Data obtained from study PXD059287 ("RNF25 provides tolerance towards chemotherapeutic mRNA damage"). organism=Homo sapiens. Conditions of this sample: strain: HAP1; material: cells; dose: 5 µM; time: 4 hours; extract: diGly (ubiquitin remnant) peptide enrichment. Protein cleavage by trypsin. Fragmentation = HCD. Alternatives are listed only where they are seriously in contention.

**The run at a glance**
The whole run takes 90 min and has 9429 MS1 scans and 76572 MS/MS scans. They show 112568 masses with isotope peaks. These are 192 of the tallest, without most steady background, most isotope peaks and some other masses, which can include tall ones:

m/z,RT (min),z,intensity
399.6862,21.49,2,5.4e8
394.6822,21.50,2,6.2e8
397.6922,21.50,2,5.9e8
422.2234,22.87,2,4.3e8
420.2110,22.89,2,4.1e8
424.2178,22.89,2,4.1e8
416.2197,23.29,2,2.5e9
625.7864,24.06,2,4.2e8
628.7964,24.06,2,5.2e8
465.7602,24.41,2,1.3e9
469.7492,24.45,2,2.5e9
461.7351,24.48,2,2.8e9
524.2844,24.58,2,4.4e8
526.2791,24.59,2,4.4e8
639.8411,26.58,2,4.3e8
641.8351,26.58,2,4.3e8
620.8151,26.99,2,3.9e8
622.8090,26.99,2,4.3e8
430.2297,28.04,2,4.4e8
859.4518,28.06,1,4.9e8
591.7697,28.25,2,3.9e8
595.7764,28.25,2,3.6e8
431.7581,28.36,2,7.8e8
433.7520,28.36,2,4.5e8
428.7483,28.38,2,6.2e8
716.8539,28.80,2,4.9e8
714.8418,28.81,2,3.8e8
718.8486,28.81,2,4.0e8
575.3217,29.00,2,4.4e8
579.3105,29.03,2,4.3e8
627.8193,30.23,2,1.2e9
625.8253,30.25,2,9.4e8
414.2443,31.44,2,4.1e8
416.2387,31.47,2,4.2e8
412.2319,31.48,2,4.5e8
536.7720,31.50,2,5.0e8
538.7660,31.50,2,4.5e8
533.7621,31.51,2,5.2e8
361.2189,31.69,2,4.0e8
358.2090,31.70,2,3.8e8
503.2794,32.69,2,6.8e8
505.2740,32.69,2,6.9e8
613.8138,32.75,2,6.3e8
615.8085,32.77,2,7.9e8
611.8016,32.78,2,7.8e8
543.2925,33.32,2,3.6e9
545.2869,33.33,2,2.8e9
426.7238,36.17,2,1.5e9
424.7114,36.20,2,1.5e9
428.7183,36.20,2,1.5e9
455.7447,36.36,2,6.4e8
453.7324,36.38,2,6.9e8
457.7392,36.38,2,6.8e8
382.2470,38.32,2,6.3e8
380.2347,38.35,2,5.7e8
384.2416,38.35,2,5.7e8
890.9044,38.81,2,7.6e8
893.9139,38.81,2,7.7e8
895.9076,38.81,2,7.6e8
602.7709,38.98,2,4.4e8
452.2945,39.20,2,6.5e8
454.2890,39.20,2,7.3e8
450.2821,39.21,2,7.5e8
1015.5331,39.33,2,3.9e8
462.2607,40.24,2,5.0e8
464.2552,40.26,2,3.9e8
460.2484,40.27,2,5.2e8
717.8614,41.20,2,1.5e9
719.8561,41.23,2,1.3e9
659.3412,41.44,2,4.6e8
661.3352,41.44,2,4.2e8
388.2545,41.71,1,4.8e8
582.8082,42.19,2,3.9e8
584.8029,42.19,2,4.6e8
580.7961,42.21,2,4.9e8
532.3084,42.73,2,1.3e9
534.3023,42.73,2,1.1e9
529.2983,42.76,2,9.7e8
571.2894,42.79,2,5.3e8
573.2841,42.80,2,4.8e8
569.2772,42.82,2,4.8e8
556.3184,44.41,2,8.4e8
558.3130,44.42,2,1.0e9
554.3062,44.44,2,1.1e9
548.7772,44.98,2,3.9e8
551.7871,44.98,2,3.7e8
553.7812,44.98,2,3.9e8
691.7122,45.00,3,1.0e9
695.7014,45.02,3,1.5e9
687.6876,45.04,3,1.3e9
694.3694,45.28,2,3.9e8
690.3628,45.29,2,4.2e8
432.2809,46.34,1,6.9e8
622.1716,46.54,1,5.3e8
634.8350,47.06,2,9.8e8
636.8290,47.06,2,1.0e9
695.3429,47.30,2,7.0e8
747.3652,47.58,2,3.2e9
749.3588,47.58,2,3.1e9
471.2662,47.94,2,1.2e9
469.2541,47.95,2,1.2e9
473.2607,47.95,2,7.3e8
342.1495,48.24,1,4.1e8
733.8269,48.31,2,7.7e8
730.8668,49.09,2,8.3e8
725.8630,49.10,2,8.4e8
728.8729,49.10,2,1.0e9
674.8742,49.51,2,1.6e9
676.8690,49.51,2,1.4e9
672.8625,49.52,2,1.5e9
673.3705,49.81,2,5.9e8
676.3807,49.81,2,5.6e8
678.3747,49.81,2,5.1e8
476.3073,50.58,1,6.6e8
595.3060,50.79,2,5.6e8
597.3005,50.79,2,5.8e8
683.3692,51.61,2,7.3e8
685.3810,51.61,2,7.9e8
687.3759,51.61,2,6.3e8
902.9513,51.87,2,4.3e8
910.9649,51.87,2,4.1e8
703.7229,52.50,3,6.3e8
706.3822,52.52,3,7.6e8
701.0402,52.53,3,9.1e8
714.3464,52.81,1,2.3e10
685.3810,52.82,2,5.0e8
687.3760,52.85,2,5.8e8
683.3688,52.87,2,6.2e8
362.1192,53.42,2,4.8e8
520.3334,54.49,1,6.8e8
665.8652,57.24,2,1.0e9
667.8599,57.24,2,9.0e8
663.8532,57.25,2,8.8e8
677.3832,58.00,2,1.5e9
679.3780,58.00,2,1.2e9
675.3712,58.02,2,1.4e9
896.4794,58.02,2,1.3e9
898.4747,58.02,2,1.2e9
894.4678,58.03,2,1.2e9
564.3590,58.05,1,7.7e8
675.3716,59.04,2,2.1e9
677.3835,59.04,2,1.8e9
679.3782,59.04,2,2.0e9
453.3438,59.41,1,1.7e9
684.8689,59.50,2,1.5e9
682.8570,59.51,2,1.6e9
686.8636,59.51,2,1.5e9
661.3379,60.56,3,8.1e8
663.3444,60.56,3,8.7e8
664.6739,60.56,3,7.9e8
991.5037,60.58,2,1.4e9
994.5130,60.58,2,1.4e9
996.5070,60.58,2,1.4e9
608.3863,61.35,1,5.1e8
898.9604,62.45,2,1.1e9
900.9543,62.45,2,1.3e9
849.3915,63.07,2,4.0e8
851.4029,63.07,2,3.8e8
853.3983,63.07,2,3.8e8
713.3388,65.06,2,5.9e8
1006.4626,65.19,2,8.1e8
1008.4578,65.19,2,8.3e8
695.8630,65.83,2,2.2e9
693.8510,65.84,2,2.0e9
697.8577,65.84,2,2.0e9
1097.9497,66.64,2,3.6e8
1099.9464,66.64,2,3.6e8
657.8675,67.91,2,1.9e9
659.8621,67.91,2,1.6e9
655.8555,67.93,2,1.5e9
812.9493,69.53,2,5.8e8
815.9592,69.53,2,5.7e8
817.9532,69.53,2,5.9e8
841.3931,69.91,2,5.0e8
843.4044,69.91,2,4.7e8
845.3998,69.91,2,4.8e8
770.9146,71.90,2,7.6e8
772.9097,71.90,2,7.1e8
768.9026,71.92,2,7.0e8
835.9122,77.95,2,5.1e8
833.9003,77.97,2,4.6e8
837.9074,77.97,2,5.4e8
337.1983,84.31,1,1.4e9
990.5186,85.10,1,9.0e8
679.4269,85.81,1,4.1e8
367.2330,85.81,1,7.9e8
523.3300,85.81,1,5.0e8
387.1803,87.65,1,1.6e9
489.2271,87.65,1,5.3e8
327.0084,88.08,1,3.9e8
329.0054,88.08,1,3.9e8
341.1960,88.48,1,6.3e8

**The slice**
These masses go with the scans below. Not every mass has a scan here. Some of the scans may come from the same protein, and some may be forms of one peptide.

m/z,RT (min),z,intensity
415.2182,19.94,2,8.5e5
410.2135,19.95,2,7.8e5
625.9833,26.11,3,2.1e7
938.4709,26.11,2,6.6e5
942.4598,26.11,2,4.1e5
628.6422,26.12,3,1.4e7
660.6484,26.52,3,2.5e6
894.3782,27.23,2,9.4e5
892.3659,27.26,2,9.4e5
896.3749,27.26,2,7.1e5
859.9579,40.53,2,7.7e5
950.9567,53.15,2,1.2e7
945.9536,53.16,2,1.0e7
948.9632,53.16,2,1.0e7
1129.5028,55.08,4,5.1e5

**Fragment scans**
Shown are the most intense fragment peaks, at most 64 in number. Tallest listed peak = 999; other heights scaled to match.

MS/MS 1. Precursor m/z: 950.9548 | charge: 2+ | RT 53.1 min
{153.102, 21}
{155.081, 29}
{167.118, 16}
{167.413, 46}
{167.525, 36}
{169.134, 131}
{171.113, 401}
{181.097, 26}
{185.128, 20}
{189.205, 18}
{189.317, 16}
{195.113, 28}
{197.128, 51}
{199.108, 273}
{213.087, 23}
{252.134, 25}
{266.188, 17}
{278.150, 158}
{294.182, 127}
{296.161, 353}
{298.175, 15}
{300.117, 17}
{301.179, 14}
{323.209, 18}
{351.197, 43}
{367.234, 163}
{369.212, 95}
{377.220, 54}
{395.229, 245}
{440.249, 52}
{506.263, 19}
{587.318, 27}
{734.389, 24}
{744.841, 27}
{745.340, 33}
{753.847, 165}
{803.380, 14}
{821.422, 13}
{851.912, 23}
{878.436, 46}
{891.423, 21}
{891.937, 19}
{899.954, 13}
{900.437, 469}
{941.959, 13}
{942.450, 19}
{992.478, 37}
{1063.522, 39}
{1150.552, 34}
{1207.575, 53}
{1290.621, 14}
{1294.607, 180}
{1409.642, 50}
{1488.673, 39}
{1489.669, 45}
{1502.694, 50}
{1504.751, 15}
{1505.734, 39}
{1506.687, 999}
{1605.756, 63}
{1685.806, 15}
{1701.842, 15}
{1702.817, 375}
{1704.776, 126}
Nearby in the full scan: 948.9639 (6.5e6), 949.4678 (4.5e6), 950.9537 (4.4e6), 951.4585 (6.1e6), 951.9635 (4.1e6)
Annotated peaks: 167.118 = y1-H2O | 169.134 = int(PV-CO) | 171.113 = a2 | 181.097 = b2-H2O | 185.128 = y1 | 195.113 = int(PP) | 197.128 = int(PV) | 199.108 = b2 | 213.087 = int(PD) | 278.150 = b3-H2O | 294.182 = int(PPV) | 296.161 = b3 | 300.117 = int(PDS) | 367.234 = a4 | 369.212 = y3 | 377.220 = b4-H2O | 395.229 = b4 | 440.249 = y4 | 506.263 = int(PPVPD) | 587.318 = y5 | 734.389 = y6 | 744.841 = y15-H2O²⁺ | 745.340 = y15-NH3²⁺ | 753.847 = y15²⁺ | 803.380 = y16²⁺ | 821.422 = y7 | 851.912 = y17²⁺ | 878.436 = y8 | 891.423 = b10-H2O | 900.437 = y18²⁺ | 941.959 = precursor-H2O²⁺ | 942.450 = precursor-NH3²⁺ | 992.478 = y9 | 1063.522 = y10 | 1150.552 = y11 | 1207.575 = y12 | 1294.607 = y13 | 1409.642 = y14 | 1488.673 = y15-H2O | 1489.669 = y15-NH3 | 1506.687 = y15 | 1605.756 = y16 | 1702.817 = y17
Candidate: TPPVPDSGSANGSFFAPSR[Label:13C(6)15N(4)]
Conf.: very strong, 99%
From: Mid1-interacting protein 1 (MID1IP1, Q9NPA3)

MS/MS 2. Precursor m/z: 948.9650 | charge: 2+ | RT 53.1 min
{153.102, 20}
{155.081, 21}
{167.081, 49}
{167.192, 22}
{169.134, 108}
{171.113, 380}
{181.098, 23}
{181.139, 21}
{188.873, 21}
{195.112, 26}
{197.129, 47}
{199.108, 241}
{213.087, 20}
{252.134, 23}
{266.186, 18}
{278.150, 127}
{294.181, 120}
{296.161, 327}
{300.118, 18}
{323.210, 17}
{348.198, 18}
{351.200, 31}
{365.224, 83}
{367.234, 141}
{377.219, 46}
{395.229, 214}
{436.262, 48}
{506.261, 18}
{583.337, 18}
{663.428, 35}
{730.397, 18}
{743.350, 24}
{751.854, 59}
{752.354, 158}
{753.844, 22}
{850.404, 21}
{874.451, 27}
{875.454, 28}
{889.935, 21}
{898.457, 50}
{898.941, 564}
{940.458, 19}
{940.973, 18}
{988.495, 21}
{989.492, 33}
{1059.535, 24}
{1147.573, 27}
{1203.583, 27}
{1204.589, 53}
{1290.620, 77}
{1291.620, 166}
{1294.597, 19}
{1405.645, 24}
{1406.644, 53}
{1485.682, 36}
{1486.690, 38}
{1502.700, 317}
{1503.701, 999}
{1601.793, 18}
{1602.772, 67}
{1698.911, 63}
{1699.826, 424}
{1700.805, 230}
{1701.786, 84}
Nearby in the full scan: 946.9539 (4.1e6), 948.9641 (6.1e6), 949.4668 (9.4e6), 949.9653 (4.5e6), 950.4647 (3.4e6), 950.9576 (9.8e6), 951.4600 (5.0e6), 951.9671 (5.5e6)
Relative to scan 1, the neutral mass is about 3.98 Da lighter. Shared peaks include that scan's b2, b3 and b4. Moved by the same mass: that scan's y3 to 365.224, y4 to 436.262, y5 to 583.337, y6 to 730.397, y8 to 874.451.
Annotated peaks: 171.113 = a2 | 181.098 = b2-H2O | 181.139 = y1 | 199.108 = b2 | 278.150 = b3-H2O | 294.181 = int(PPV) | 296.161 = b3 | 300.118 = int(PDS) | 348.198 = y3-NH3 | 365.224 = y3 | 367.234 = a4 | 377.219 = b4-H2O | 395.229 = b4 | 436.262 = y4 | 506.261 = int(PPVPD) | 583.337 = y5 | 730.397 = y6 | 751.854 = y15²⁺ | 874.451 = y8 | 875.454 = y8 M+1 | 889.935 = y18-NH3²⁺ | 940.458 = precursor-NH3²⁺ | 988.495 = y9 | 1059.535 = y10 | 1203.583 = y12 | 1290.620 = y13 | 1405.645 = y14 | 1485.682 = y15-NH3 | 1486.690 = y15-NH3 M+1 | 1502.700 = y15
Candidate: TPPVPDSGSANGSFFAPSR[Label:13C(6)]
Conf.: very strong, 99%
From: Mid1-interacting protein 1 (MID1IP1, Q9NPA3)

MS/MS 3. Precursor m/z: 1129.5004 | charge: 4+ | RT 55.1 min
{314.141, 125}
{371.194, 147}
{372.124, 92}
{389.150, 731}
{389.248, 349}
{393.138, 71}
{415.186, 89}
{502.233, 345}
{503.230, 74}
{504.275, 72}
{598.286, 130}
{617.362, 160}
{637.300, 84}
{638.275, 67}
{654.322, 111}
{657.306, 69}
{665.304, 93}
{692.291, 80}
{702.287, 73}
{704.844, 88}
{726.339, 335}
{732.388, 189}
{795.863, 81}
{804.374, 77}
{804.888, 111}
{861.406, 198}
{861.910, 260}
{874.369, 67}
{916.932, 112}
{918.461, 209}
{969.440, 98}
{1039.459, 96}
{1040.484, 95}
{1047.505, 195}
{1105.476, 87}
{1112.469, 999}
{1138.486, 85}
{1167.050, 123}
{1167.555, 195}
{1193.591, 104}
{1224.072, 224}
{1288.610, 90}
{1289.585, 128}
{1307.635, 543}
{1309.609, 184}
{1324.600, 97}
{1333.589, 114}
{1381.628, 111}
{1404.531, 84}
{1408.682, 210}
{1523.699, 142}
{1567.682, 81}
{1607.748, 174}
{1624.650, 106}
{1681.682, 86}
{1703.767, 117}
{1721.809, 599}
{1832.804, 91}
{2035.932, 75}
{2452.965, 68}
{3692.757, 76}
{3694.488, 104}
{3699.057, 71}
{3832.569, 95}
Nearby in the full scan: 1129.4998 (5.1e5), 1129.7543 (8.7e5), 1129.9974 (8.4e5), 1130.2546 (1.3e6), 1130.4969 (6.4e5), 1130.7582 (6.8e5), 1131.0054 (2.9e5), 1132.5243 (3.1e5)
Annotated peaks: 371.194 = int(QEL) | 372.124 = b3-NH3 | 389.150 = b3 | 389.248 = y2 | 393.138 = int(YGDG) | 415.186 = int(PTDT) | 502.233 = b4 | 503.230 = b9-NH3²⁺ | 504.275 = y3 | 598.286 = int(PDSLGQ) | 617.362 = y4 | 637.300 = a5 | 654.322 = y9²⁺ | 665.304 = b5 | 704.844 = y10²⁺ | 732.388 = y5 | 804.374 = y12-NH3²⁺ | 861.406 = y13²⁺ | 861.910 = y13²⁺ M+1 | 916.932 = y14-NH3²⁺ | 918.461 = y6 | 1047.505 = y7 | 1167.050 = y19-NH3²⁺ | 1167.555 = y19-NH3²⁺ M+1 | 1224.072 = y20²⁺ | 1288.610 = y21²⁺ | 1307.635 = y9 | 1408.682 = y10 | 1523.699 = y11 | 1607.748 = y12-NH3 | 1703.767 = y13-H2O | 1721.809 = y13 | 1832.804 = y14-NH3
Candidate: MQELYGDGKDGDTQTDAGGEPDSLGQQPTDTPYEWDLDK[GG]K
Conf.: strong, 85%
Competing matches: none of these - very weak, 15%
From: 17S U2 SnRNP complex component HTATSF1 (HTATSF1, O43719)

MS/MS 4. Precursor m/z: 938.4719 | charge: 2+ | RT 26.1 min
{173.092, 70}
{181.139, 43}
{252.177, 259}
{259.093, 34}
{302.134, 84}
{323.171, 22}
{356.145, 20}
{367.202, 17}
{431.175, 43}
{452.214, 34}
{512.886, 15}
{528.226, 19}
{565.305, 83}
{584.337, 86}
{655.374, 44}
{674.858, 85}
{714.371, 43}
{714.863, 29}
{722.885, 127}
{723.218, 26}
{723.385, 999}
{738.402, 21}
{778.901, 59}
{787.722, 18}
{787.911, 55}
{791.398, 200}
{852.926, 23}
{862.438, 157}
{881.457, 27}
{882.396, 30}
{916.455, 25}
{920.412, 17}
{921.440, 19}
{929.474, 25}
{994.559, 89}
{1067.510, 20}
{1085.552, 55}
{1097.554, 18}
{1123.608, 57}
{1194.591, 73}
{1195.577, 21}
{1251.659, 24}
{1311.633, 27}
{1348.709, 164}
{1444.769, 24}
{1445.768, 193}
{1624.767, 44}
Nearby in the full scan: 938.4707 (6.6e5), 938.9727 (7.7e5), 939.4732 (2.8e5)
Annotated peaks: 173.092 = b2 | 181.139 = y1 | 252.177 = y2 | 259.093 = int(EE) | 302.134 = b3 | 323.171 = int(PPQ) | 356.145 = int(EEP) | 367.202 = y3 | 431.175 = b4 | 452.214 = int(EPPQ) | 528.226 = b5 | 565.305 = y5 | 584.337 = int(PPQEK[Label:2H(4)]) | 655.374 = int(PPQEK[Label:2H(4)]A) | 674.858 = y12²⁺ | 714.371 = y13-H2O²⁺ | 714.863 = y13-NH3²⁺ | 723.385 = y13²⁺ | 778.901 = y14-H2O²⁺ | 787.911 = y14²⁺ | 791.398 = y7 | 862.438 = y8 | 882.396 = b8 | 929.474 = precursor-H2O²⁺ | 994.559 = y9 | 1085.552 = b10 | 1123.608 = y10 | 1251.659 = y11 | 1311.633 = b12 | 1348.709 = y12 | 1445.768 = y13 | 1624.767 = b15
Candidate: TAEEPPQEK[Label:2H(4)]APEPTDAR[Label:13C(6)]
Conf.: very strong, 99%
From: 17S U2 SnRNP complex component HTATSF1 (HTATSF1, O43719)

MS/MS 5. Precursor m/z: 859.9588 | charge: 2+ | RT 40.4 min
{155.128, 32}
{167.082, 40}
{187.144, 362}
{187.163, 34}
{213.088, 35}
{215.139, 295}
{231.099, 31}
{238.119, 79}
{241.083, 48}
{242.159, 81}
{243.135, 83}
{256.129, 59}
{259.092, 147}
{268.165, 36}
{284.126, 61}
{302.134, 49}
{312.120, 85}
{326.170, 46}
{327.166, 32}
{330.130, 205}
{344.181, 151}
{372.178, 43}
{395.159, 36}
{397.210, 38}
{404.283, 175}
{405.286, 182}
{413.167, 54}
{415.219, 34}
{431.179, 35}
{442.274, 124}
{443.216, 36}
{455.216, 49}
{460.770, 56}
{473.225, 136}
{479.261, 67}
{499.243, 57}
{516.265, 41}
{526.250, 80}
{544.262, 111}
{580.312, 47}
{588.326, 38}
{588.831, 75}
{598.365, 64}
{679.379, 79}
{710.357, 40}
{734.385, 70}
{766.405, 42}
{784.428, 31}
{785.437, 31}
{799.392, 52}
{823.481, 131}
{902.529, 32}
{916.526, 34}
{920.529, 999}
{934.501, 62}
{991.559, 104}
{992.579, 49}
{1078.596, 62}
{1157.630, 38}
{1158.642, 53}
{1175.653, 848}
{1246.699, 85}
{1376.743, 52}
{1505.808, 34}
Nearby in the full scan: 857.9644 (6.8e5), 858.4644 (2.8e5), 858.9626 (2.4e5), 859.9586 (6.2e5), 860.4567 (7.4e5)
Annotated peaks: 155.128 = y1 | 187.144 = a2 | 215.139 = b2 | 231.099 = int(EE-CO) | 238.119 = int(APS-H2O) | 241.083 = int(EE-H2O) | 242.159 = y2 | 243.135 = int(LE) | 256.129 = int(APS) | 259.092 = int(EE) | 312.120 = int(EEA-H2O) | 326.170 = b3-H2O | 327.166 = int(APSA) | 330.130 = int(EEA) | 344.181 = b3 | 372.178 = int(LEE) | 442.274 = y4 | 443.216 = int(LEEA) | 455.216 = b4-H2O | 460.770 = y9²⁺ | 473.225 = b4 | 479.261 = int(PPQGV) | 516.265 = a5 | 526.250 = b5-H2O | 544.262 = b5 | 580.312 = int(PPQGVT) | 588.326 = y12²⁺ | 598.365 = y6 | 799.392 = b8 | 823.481 = y8 | 902.529 = y9-H2O | 920.529 = y9 | 991.559 = y10 | 1078.596 = y11 | 1157.630 = y12-H2O | 1158.642 = y12-NH3 | 1175.653 = y12 | 1246.699 = y13
Candidate: TLEEAPSAPPQGVTVSK[Label:13C(6)15N(2)]
Conf.: very strong, 99%
From: Roundabout homolog 1 (ROBO1, Q9Y6N7)

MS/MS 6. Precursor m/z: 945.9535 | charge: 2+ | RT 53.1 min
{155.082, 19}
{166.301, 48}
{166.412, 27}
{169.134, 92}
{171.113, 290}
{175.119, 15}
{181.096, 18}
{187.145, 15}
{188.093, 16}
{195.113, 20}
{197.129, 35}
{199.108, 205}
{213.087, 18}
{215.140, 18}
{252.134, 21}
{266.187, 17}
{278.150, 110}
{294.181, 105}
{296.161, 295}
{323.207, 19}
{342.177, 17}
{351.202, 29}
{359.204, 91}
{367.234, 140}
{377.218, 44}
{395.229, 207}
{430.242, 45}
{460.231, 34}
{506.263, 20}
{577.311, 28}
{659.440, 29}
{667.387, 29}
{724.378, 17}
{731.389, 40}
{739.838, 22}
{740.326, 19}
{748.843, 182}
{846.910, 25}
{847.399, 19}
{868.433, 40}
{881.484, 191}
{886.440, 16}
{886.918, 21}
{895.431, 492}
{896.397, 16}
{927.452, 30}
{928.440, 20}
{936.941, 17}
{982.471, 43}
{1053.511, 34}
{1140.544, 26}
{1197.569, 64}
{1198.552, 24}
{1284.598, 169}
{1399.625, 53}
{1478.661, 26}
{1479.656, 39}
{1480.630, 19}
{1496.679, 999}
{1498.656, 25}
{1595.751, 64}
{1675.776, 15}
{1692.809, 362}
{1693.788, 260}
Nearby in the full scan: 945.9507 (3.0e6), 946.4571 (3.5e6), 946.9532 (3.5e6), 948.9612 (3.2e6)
Relative to scan 2, the neutral mass is about 6.02 Da lighter. The peaks in common include that scan's b2, b3 and b4. Shifted by that mass: that scan's y1 to 175.119, y3 to 359.204, y4 to 430.242, y5 to 577.311, y6 to 724.378.
Annotated peaks: 169.134 = int(PV-CO) | 171.113 = a2 | 175.119 = y1 | 181.096 = b2-H2O | 195.113 = int(PP) | 197.129 = int(PV) | 199.108 = b2 | 213.087 = int(PD) | 278.150 = b3-H2O | 294.181 = int(PPV) | 296.161 = b3 | 342.177 = y3-NH3 | 359.204 = y3 | 367.234 = a4 | 377.218 = b4-H2O | 395.229 = b4 | 430.242 = y4 | 506.263 = int(PPVPD) | 577.311 = y5 | 724.378 = y6 | 739.838 = y15-H2O²⁺ | 740.326 = y15-NH3²⁺ | 748.843 = y15²⁺ | 846.910 = y17²⁺ | 868.433 = y8 | 886.918 = y18-NH3²⁺ | 895.431 = y18²⁺ | 936.941 = precursor-H2O²⁺ | 982.471 = y9 | 1053.511 = y10 | 1140.544 = y11 | 1197.569 = y12 | 1284.598 = y13 | 1399.625 = y14 | 1478.661 = y15-H2O | 1479.656 = y15-NH3 | 1496.679 = y15 | 1595.751 = y16 | 1675.776 = y17-NH3 | 1692.809 = y17
Candidate: TPPVPDSGSANGSFFAPSR
Conf.: very strong, 99%
From: Mid1-interacting protein 1 (MID1IP1, Q9NPA3)

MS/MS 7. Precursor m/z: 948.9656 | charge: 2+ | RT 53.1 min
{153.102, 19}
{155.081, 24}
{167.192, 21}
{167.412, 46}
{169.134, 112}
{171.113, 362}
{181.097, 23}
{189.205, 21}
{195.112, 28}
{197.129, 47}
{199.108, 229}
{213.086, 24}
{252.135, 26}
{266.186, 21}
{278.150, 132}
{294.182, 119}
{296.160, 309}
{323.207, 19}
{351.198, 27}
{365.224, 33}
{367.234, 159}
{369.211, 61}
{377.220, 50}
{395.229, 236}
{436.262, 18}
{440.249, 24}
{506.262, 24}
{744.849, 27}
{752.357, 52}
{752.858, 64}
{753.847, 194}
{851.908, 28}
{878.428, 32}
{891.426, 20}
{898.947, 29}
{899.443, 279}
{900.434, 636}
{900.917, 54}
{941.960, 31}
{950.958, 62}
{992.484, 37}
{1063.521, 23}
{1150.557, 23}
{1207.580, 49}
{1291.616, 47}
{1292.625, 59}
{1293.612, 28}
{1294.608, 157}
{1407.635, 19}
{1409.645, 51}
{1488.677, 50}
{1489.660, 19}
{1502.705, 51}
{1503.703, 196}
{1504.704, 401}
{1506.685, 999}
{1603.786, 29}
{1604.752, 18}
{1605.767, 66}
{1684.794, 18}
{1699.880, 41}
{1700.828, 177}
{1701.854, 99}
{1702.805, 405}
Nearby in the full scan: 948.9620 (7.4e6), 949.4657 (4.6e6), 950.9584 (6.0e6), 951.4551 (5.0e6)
Annotated peaks: 171.113 = a2 | 181.097 = b2-H2O | 199.108 = b2 | 278.150 = b3-H2O | 294.182 = int(PPV) | 296.160 = b3 | 365.224 = y3 | 367.234 = a4 | 377.220 = b4-H2O | 395.229 = b4 | 436.262 = y4 | 506.262 = int(PPVPD) | 891.426 = b10-H2O | 1502.705 = y15
Candidate: TPPVPDSGSANGSFFAPSR[Label:13C(6)]
Conf.: weak, 50%
Competing matches: none of these - weak, 50%
From: Mid1-interacting protein 1 (MID1IP1, Q9NPA3), if the peptide is right

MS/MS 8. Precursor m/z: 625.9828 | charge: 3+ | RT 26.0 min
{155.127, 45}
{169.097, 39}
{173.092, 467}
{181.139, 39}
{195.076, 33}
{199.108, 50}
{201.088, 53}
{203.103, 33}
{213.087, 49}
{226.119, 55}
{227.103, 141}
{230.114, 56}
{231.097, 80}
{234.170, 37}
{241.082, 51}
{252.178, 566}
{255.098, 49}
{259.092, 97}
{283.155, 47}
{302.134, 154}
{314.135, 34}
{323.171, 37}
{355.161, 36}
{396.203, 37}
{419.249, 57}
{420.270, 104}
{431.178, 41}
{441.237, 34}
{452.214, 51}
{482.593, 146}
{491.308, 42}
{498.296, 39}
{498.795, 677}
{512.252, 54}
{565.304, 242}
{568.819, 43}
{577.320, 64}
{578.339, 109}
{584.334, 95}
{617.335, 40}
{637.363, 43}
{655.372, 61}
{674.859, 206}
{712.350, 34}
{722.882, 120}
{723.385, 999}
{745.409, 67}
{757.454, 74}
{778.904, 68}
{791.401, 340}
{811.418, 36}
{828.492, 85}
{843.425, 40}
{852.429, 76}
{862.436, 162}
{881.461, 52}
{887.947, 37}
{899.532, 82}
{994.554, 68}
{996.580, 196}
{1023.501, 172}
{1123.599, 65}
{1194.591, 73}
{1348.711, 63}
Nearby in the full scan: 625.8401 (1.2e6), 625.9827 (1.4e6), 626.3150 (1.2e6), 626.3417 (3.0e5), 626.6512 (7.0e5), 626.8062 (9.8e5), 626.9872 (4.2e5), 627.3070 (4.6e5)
Same neutral mass as scan 4, at another charge and at about the same time. Shared peaks include that scan's y5, y7, y8, y9, y10, y12, y12²⁺ and y13²⁺.
Annotated peaks: 169.097 = int(AP) | 173.092 = b2 | 181.139 = y1 | 199.108 = int(PT) | 201.088 = int(AE) | 226.119 = y4-NH3²⁺ | 227.103 = int(EP) | 231.097 = int(EE-CO) | 241.082 = int(EE-H2O) | 252.178 = y2 | 259.092 = int(EE) | 283.155 = y5²⁺ | 302.134 = b3 | 314.135 = int(PTD) | 323.171 = int(PPQ) | 355.161 = int(PQE) | 396.203 = y7²⁺ | 431.178 = b4 | 452.214 = int(EPPQ) | 565.304 = y5 | 584.334 = int(PPQEK[Label:2H(4)]) | 655.372 = int(PPQEK[Label:2H(4)]A) | 674.859 = y12²⁺ | 723.385 = y13²⁺ | 778.904 = y14-H2O²⁺ | 791.401 = y7 | 843.425 = y15-H2O²⁺ | 852.429 = y15²⁺ | 862.436 = y8 | 887.947 = y16²⁺ | 994.554 = y9 | 1123.599 = y10 | 1348.711 = y12
Candidate: TAEEPPQEK[Label:2H(4)]APEPTDAR[Label:13C(6)]
Conf.: very strong, 99%
From: 17S U2 SnRNP complex component HTATSF1 (HTATSF1, O43719)

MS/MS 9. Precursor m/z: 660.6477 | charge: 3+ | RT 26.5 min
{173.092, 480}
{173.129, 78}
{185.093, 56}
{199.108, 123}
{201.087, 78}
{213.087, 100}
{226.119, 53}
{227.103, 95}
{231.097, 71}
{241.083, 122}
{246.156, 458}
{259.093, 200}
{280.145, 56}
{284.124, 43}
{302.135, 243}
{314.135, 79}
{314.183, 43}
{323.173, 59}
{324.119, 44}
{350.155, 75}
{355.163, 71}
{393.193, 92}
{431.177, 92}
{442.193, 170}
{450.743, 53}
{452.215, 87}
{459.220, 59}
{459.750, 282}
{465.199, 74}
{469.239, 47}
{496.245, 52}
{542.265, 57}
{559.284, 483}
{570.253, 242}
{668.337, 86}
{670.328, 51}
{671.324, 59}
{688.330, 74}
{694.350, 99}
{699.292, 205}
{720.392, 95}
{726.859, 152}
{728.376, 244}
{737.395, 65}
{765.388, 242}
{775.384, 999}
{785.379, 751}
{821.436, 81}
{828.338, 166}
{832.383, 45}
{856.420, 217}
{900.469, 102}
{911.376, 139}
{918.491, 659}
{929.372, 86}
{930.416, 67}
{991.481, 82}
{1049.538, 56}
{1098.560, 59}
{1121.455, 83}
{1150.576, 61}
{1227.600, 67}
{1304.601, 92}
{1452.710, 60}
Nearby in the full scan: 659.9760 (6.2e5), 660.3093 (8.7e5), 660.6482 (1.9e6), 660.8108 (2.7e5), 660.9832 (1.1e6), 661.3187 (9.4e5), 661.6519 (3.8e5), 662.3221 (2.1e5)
Against scan 4, this peptide measures about 103.99 Da heavier. Recurring here: that scan's b2, b3 and b4. Shifted by that mass, divided by the ion's charge: that scan's y9 to 1098.560, y10 to 1227.600, y12 to 1452.710, y12²⁺ to 726.859, y13²⁺ to 775.384.
Annotated peaks: 173.092 = b2 | 199.108 = int(PT) | 201.087 = int(AE) | 226.119 = int(PQ) | 227.103 = int(EP) | 231.097 = int(EE-CO) | 241.083 = int(EE-H2O) | 246.156 = y2 | 259.093 = int(EE) | 280.145 = y5²⁺ | 284.124 = b3-H2O | 302.135 = b3 | 314.135 = int(PTD) | 314.183 = int(K[GG]A) | 323.173 = int(PPQ) | 355.163 = int(PQE) | 393.193 = y7²⁺ | 431.177 = b4 | 452.215 = int(EPPQ) | 559.284 = y5 | 668.337 = int(PQEK[GG]A) | 688.330 = y6 | 694.350 = int(PPQEK[GG]) | 726.859 = y12²⁺ | 765.388 = int(PPQEK[GG]A) | 775.384 = y13²⁺ | 785.379 = y7 | 856.420 = y8 | 1098.560 = y9 | 1227.600 = y10 | 1452.710 = y12
Candidate: TAEEPPQEK[GG]APEPTDAR
Conf.: very strong, 99%
From: 17S U2 SnRNP complex component HTATSF1 (HTATSF1, O43719)

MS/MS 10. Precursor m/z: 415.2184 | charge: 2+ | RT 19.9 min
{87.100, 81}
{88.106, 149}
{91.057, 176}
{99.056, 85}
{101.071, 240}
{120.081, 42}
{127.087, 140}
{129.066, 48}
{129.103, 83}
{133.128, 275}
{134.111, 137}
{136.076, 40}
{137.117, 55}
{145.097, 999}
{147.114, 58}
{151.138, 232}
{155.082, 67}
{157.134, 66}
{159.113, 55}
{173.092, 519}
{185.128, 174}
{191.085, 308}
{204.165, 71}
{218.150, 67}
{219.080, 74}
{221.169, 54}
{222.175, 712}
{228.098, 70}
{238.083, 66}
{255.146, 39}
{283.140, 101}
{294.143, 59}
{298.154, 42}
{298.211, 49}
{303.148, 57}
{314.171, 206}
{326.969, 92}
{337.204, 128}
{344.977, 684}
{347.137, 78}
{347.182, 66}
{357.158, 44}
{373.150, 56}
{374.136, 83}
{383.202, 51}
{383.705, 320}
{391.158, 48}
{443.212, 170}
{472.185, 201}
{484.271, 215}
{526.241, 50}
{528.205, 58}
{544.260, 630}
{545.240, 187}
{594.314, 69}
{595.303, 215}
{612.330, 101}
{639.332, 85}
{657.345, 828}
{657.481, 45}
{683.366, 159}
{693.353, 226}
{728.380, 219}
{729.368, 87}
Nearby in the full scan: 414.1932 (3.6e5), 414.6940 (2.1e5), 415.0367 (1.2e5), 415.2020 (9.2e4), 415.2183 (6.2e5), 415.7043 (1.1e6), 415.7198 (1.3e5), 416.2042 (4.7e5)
Annotated peaks: 145.097 = a2 | 155.082 = b2-H2O | 173.092 = b2 | 185.128 = y1 | 314.171 = y2 | 443.212 = y3 | 544.260 = y4 | 639.332 = y5-H2O | 657.345 = y5 | 728.380 = y6
Candidate: TALTEER[Label:13C(6)15N(4)]
Conf.: very strong, 99%
From: BAR/IMD domain-containing adapter protein 2 (BAIAP2, Q9UQB8)

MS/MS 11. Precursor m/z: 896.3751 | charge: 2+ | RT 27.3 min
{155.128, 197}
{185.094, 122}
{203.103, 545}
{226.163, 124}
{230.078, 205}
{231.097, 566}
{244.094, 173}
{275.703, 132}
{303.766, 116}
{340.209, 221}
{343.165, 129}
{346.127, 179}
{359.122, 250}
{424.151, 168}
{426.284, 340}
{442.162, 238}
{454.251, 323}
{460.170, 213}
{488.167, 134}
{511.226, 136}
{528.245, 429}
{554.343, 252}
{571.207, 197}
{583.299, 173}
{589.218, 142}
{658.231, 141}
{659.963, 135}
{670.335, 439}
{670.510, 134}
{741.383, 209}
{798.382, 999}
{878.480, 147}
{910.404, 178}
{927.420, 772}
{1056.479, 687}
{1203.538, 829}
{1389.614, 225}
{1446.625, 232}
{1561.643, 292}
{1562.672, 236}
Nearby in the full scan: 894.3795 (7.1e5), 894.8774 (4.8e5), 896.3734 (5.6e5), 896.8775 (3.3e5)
Annotated peaks: 155.128 = y1 | 203.103 = a2 | 226.163 = y2 | 230.078 = int(DGG) | 231.097 = b2 | 244.094 = int(EN) | 340.209 = y3 | 346.127 = b3 | 359.122 = int(EDGG) | 442.162 = b5-H2O | 454.251 = y4 | 460.170 = b5 | 571.207 = b6-H2O | 583.299 = y5 | 589.218 = b6 | 670.335 = y6 | 798.382 = y8 | 910.404 = y9-NH3 | 927.420 = y9 | 1056.479 = y10 | 1203.538 = y11 | 1389.614 = y13 | 1446.625 = y14 | 1561.643 = y15
Candidate: TEDGGEFEEGASENNAK[Label:13C(6)15N(2)]
Conf.: very strong, 99%
From: 17S U2 SnRNP complex component HTATSF1 (HTATSF1, O43719)

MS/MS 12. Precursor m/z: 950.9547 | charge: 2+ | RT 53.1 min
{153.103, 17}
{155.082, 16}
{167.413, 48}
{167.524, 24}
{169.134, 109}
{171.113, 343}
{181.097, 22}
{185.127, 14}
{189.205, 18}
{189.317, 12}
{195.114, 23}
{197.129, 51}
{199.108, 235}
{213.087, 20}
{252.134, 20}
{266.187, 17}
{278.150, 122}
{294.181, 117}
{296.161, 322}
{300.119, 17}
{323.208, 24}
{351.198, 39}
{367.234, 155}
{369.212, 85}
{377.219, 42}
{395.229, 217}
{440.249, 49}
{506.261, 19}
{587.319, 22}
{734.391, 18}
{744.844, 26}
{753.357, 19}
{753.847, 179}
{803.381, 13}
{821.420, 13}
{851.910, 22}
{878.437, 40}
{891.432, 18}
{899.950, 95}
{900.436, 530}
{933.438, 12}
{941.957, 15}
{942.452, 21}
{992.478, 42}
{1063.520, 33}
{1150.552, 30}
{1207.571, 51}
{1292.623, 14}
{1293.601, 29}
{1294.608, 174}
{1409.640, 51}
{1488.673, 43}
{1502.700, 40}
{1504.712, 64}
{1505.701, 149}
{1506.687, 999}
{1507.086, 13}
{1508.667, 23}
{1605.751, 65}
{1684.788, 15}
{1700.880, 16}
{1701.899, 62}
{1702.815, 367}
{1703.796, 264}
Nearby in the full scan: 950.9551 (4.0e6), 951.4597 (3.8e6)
Same precursor as scan 1 and at about the same time. The peaks in common include scan 1's y14, y15, y15²⁺, y16, y16²⁺, y17, y17²⁺ and y18²⁺.
Annotated peaks: 169.134 = int(PV-CO) | 171.113 = a2 | 181.097 = b2-H2O | 185.127 = y1 | 195.114 = int(PP) | 197.129 = int(PV) | 199.108 = b2 | 213.087 = int(PD) | 278.150 = b3-H2O | 294.181 = int(PPV) | 296.161 = b3 | 300.119 = int(PDS) | 351.198 = y3-H2O | 367.234 = a4 | 369.212 = y3 | 377.219 = b4-H2O | 395.229 = b4 | 440.249 = y4 | 506.261 = int(PPVPD) | 587.319 = y5 | 734.391 = y6 | 744.844 = y15-H2O²⁺ | 753.847 = y15²⁺ | 803.381 = y16²⁺ | 821.420 = y7 | 851.910 = y17²⁺ | 878.437 = y8 | 900.436 = y18²⁺ | 941.957 = precursor-H2O²⁺ | 942.452 = precursor-NH3²⁺ | 992.478 = y9 | 1063.520 = y10 | 1150.552 = y11 | 1207.571 = y12 | 1294.608 = y13 | 1409.640 = y14 | 1488.673 = y15-H2O | 1506.687 = y15 | 1605.751 = y16 | 1684.788 = y17-H2O | 1702.815 = y17
Candidate: TPPVPDSGSANGSFFAPSR[Label:13C(6)15N(4)]
Conf.: very strong, 99%
From: Mid1-interacting protein 1 (MID1IP1, Q9NPA3)

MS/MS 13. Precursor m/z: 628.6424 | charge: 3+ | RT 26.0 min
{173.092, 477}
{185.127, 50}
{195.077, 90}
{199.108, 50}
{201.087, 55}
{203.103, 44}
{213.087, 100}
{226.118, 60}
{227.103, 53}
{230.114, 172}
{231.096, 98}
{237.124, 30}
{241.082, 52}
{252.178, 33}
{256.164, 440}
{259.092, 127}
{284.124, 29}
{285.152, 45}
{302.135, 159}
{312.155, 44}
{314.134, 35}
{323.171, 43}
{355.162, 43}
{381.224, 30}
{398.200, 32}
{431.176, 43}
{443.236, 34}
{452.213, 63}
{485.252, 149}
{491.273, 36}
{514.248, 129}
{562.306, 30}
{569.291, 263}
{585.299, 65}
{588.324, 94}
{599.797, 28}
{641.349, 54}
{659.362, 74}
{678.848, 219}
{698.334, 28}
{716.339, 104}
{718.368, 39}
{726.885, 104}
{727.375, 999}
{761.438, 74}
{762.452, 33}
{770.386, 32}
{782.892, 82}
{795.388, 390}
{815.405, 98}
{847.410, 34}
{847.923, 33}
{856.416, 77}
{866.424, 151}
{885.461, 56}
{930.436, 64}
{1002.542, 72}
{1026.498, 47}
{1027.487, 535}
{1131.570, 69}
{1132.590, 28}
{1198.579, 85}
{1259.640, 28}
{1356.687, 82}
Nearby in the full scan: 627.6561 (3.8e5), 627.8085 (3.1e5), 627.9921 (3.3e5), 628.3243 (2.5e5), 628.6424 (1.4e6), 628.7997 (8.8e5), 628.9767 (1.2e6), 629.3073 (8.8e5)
Against scan 9, this peptide measures about 96.02 Da lighter. The peaks in common include scan 9's b2, b3 and b4. Shifted by that mass, divided by the ion's charge: that scan's y9 to 1002.542, y10 to 1131.570, y12 to 1356.687, y12²⁺ to 678.848, y13²⁺ to 727.375.
Annotated peaks: 173.092 = b2 | 185.127 = y1 | 199.108 = int(PT) | 201.087 = int(AE) | 226.118 = int(PQ) | 227.103 = int(EP) | 231.096 = int(EE-CO) | 241.082 = int(EE-H2O) | 256.164 = y2 | 259.092 = int(EE) | 284.124 = b3-H2O | 285.152 = y5²⁺ | 302.135 = b3 | 314.134 = int(PTD) | 323.171 = int(PPQ) | 355.162 = int(PQE) | 398.200 = y7²⁺ | 431.176 = b4 | 452.213 = int(EPPQ) | 491.273 = int(PQEK[Label:13C(6)15N(2)]) | 562.306 = int(PQEK[Label:13C(6)15N(2)]A) | 569.291 = y5 | 588.324 = int(PPQEK[Label:13C(6)15N(2)]) | 659.362 = int(PPQEK[Label:13C(6)15N(2)]A) | 678.848 = y12²⁺ | 698.334 = y6 | 718.368 = y13-H2O²⁺ | 727.375 = y13²⁺ | 782.892 = y14-H2O²⁺ | 795.388 = y7 | 847.410 = y15-H2O²⁺ | 856.416 = y15²⁺ | 866.424 = y8 | 1002.542 = y9 | 1131.570 = y10 | 1259.640 = y11 | 1356.687 = y12
Candidate: TAEEPPQEK[Label:13C(6)15N(2)]APEPTDAR[Label:13C(6)15N(4)]
Conf.: very strong, 99%
From: 17S U2 SnRNP complex component HTATSF1 (HTATSF1, O43719)

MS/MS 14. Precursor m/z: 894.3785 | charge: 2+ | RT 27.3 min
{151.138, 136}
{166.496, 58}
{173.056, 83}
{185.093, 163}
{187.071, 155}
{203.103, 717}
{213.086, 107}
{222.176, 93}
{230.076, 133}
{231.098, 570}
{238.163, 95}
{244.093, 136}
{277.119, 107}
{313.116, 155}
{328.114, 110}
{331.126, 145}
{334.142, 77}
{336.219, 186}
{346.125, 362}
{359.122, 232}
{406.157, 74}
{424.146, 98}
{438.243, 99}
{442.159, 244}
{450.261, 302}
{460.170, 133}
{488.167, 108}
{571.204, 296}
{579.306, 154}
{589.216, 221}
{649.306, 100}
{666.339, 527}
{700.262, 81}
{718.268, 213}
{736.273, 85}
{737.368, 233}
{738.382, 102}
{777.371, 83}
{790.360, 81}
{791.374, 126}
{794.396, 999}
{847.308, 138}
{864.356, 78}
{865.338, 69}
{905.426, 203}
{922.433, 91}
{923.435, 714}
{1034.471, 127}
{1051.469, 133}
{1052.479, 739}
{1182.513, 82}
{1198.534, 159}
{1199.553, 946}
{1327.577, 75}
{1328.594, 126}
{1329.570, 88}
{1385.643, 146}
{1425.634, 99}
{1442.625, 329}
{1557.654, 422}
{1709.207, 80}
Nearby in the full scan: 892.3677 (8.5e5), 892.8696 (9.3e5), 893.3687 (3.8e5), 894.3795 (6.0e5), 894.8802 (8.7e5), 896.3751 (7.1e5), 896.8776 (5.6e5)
Compared with scan 11, this peptide measures about 3.99 Da lighter. The peaks in common include scan 11's b2, b3, b5 and b6. Moved by the same mass: that scan's y1 to 151.138, y2 to 222.176, y3 to 336.219, y4 to 450.261, y5 to 579.306.
Annotated peaks: 151.138 = y1 | 173.056 = int(DG) | 187.071 = int(GE) | 203.103 = a2 | 213.086 = b2-H2O | 222.176 = y2 | 230.076 = int(DGG) | 231.098 = b2 | 244.093 = int(EN) | 277.119 = int(EF) | 313.116 = int(SEN-H2O) | 328.114 = b3-H2O | 331.126 = int(SEN) | 334.142 = int(GEF) | 336.219 = y3 | 346.125 = b3 | 359.122 = int(EDGG) | 442.159 = b5-H2O | 450.261 = y4 | 460.170 = b5 | 571.204 = b6-H2O | 579.306 = y5 | 589.216 = b6 | 649.306 = y6-NH3 | 666.339 = y6 | 718.268 = b7-H2O | 736.273 = b7 | 737.368 = y7 | 777.371 = y8-NH3 | 794.396 = y8 | 847.308 = b8-H2O | 905.426 = y9-H2O | 923.435 = y9 | 1034.471 = y10-H2O | 1052.479 = y10 | 1182.513 = y11-NH3 | 1199.553 = y11 | 1328.594 = y12 | 1442.625 = y14 | 1557.654 = y15
Candidate: TEDGGEFEEGASENNAK[Label:2H(4)]
Conf.: very strong, 99%
From: 17S U2 SnRNP complex component HTATSF1 (HTATSF1, O43719)

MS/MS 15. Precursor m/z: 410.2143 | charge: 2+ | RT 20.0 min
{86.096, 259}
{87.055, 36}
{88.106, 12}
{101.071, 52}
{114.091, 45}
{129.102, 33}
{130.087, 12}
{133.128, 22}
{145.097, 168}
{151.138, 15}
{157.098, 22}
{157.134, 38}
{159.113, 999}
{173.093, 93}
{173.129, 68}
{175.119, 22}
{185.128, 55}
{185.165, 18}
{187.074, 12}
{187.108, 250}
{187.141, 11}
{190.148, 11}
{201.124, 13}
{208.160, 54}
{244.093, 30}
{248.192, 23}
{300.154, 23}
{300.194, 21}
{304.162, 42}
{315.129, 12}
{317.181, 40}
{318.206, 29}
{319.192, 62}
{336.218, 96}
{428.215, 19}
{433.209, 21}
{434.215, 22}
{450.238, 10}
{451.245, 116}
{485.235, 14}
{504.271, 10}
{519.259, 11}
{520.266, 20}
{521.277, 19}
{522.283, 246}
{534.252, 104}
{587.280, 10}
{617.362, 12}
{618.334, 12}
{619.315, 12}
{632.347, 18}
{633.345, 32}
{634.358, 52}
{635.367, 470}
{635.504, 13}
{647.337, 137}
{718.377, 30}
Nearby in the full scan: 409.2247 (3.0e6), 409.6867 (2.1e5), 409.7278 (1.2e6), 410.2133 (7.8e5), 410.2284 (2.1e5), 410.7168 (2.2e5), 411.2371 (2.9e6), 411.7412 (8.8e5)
Relative to scan 10, the neutral mass is about 10.01 Da lighter. Recurring here: scan 10's b2. Shifted by that mass: scan 10's y1 to 175.119, y2 to 304.162, y3 to 433.209, y4 to 534.252, y5 to 647.337.
Annotated peaks: 86.096 = imm. L/I | 145.097 = a2 | 173.093 = b2 | 175.119 = y1 | 304.162 = y2 | 433.209 = y3 | 534.252 = y4 | 647.337 = y5 | 718.377 = y6
Candidate: TALTEER
Conf.: very strong, 99%
From: BAR/IMD domain-containing adapter protein 2 (BAIAP2, Q9UQB8)

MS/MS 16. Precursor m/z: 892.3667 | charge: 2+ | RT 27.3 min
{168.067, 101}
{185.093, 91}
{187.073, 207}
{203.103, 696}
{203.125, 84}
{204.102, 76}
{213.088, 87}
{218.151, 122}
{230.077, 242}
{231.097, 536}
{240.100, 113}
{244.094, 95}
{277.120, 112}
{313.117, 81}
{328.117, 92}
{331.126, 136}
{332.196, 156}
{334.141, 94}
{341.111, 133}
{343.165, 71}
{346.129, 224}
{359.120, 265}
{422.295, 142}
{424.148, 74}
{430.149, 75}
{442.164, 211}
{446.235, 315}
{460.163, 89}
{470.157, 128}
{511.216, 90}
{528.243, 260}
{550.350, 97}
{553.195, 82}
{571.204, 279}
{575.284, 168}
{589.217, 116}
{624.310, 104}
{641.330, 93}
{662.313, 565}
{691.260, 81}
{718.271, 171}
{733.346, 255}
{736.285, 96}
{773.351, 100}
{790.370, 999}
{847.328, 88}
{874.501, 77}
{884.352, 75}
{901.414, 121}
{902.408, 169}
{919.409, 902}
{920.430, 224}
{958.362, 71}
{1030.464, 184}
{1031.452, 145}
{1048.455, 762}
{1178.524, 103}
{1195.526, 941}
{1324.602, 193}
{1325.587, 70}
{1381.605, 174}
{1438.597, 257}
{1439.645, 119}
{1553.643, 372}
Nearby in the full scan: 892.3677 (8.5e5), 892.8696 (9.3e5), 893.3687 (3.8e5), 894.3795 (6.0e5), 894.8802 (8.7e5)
Against scan 14, the neutral mass is about 4.02 Da lighter. Recurring here: scan 14's b2, b3, b5, b6 and b7. Shifted by that mass: that scan's y2 to 218.151, y3 to 332.196, y4 to 446.235, y5 to 575.284, y6 to 662.313.
Annotated peaks: 187.073 = int(GE) | 203.103 = a2 | 213.088 = b2-H2O | 218.151 = y2 | 230.077 = int(DGG) | 231.097 = b2 | 244.094 = int(EN) | 277.120 = int(EF) | 313.117 = int(SEN-H2O) | 328.117 = b3-H2O | 331.126 = int(SEN) | 332.196 = y3 | 334.141 = int(GEF) | 346.129 = b3 | 359.120 = int(EDGG) | 442.164 = b5-H2O | 446.235 = y4 | 460.163 = b5 | 571.204 = b6-H2O | 575.284 = y5 | 589.217 = b6 | 662.313 = y6 | 718.271 = b7-H2O | 733.346 = y7 | 736.285 = b7 | 773.351 = y8-NH3 | 790.370 = y8 | 901.414 = y9-H2O | 919.409 = y9 | 1048.455 = y10 | 1195.526 = y11 | 1381.605 = y13 | 1438.597 = y14 | 1553.643 = y15
Candidate: TEDGGEFEEGASENNAK
Conf.: very strong, 99%
From: 17S U2 SnRNP complex component HTATSF1 (HTATSF1, O43719)

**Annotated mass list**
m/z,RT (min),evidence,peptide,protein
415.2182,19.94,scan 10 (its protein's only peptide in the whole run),TALTEER[Label:13C(6)15N(4)],BAIAP2 (rests on one peptide)
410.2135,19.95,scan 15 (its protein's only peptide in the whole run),TALTEER,BAIAP2 (rests on one peptide)
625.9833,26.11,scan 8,TAEEPPQEK[Label:2H(4)]APEPTDAR[Label:13C(6)],HTATSF1
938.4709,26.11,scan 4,TAEEPPQEK[Label:2H(4)]APEPTDAR[Label:13C(6)],HTATSF1
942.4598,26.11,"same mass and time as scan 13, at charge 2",TAEEPPQEK[Label:13C(6)15N(2)]APEPTDAR[Label:13C(6)15N(4)],HTATSF1
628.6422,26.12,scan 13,TAEEPPQEK[Label:13C(6)15N(2)]APEPTDAR[Label:13C(6)15N(4)],HTATSF1
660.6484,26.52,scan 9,TAEEPPQEK[GG]APEPTDAR,HTATSF1
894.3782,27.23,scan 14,TEDGGEFEEGASENNAK[Label:2H(4)],HTATSF1
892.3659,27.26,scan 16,TEDGGEFEEGASENNAK,HTATSF1
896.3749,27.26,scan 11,TEDGGEFEEGASENNAK[Label:13C(6)15N(2)],HTATSF1
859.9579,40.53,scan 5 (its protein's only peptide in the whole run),TLEEAPSAPPQGVTVSK[Label:13C(6)15N(2)],ROBO1 (rests on one peptide)
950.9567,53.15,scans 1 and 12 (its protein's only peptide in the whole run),TPPVPDSGSANGSFFAPSR[Label:13C(6)15N(4)],MID1IP1 (rests on one peptide)
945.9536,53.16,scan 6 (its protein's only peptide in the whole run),TPPVPDSGSANGSFFAPSR,MID1IP1 (rests on one peptide)
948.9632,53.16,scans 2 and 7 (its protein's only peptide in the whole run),TPPVPDSGSANGSFFAPSR[Label:13C(6)],MID1IP1 (rests on one peptide)
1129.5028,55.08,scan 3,MQELYGDGKDGDTQTDAGGEPDSLGQQPTDTPYEWDLDK[GG]K,HTATSF1

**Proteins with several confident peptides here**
- Scans 3, 4, 8, 9, 11, 13, 14 and 16: 3 peptides of 17S U2 SnRNP complex component HTATSF1 (HTATSF1, O43719). These scans cover residues 18-57, 96-112 and 434-450 of its 755 residues.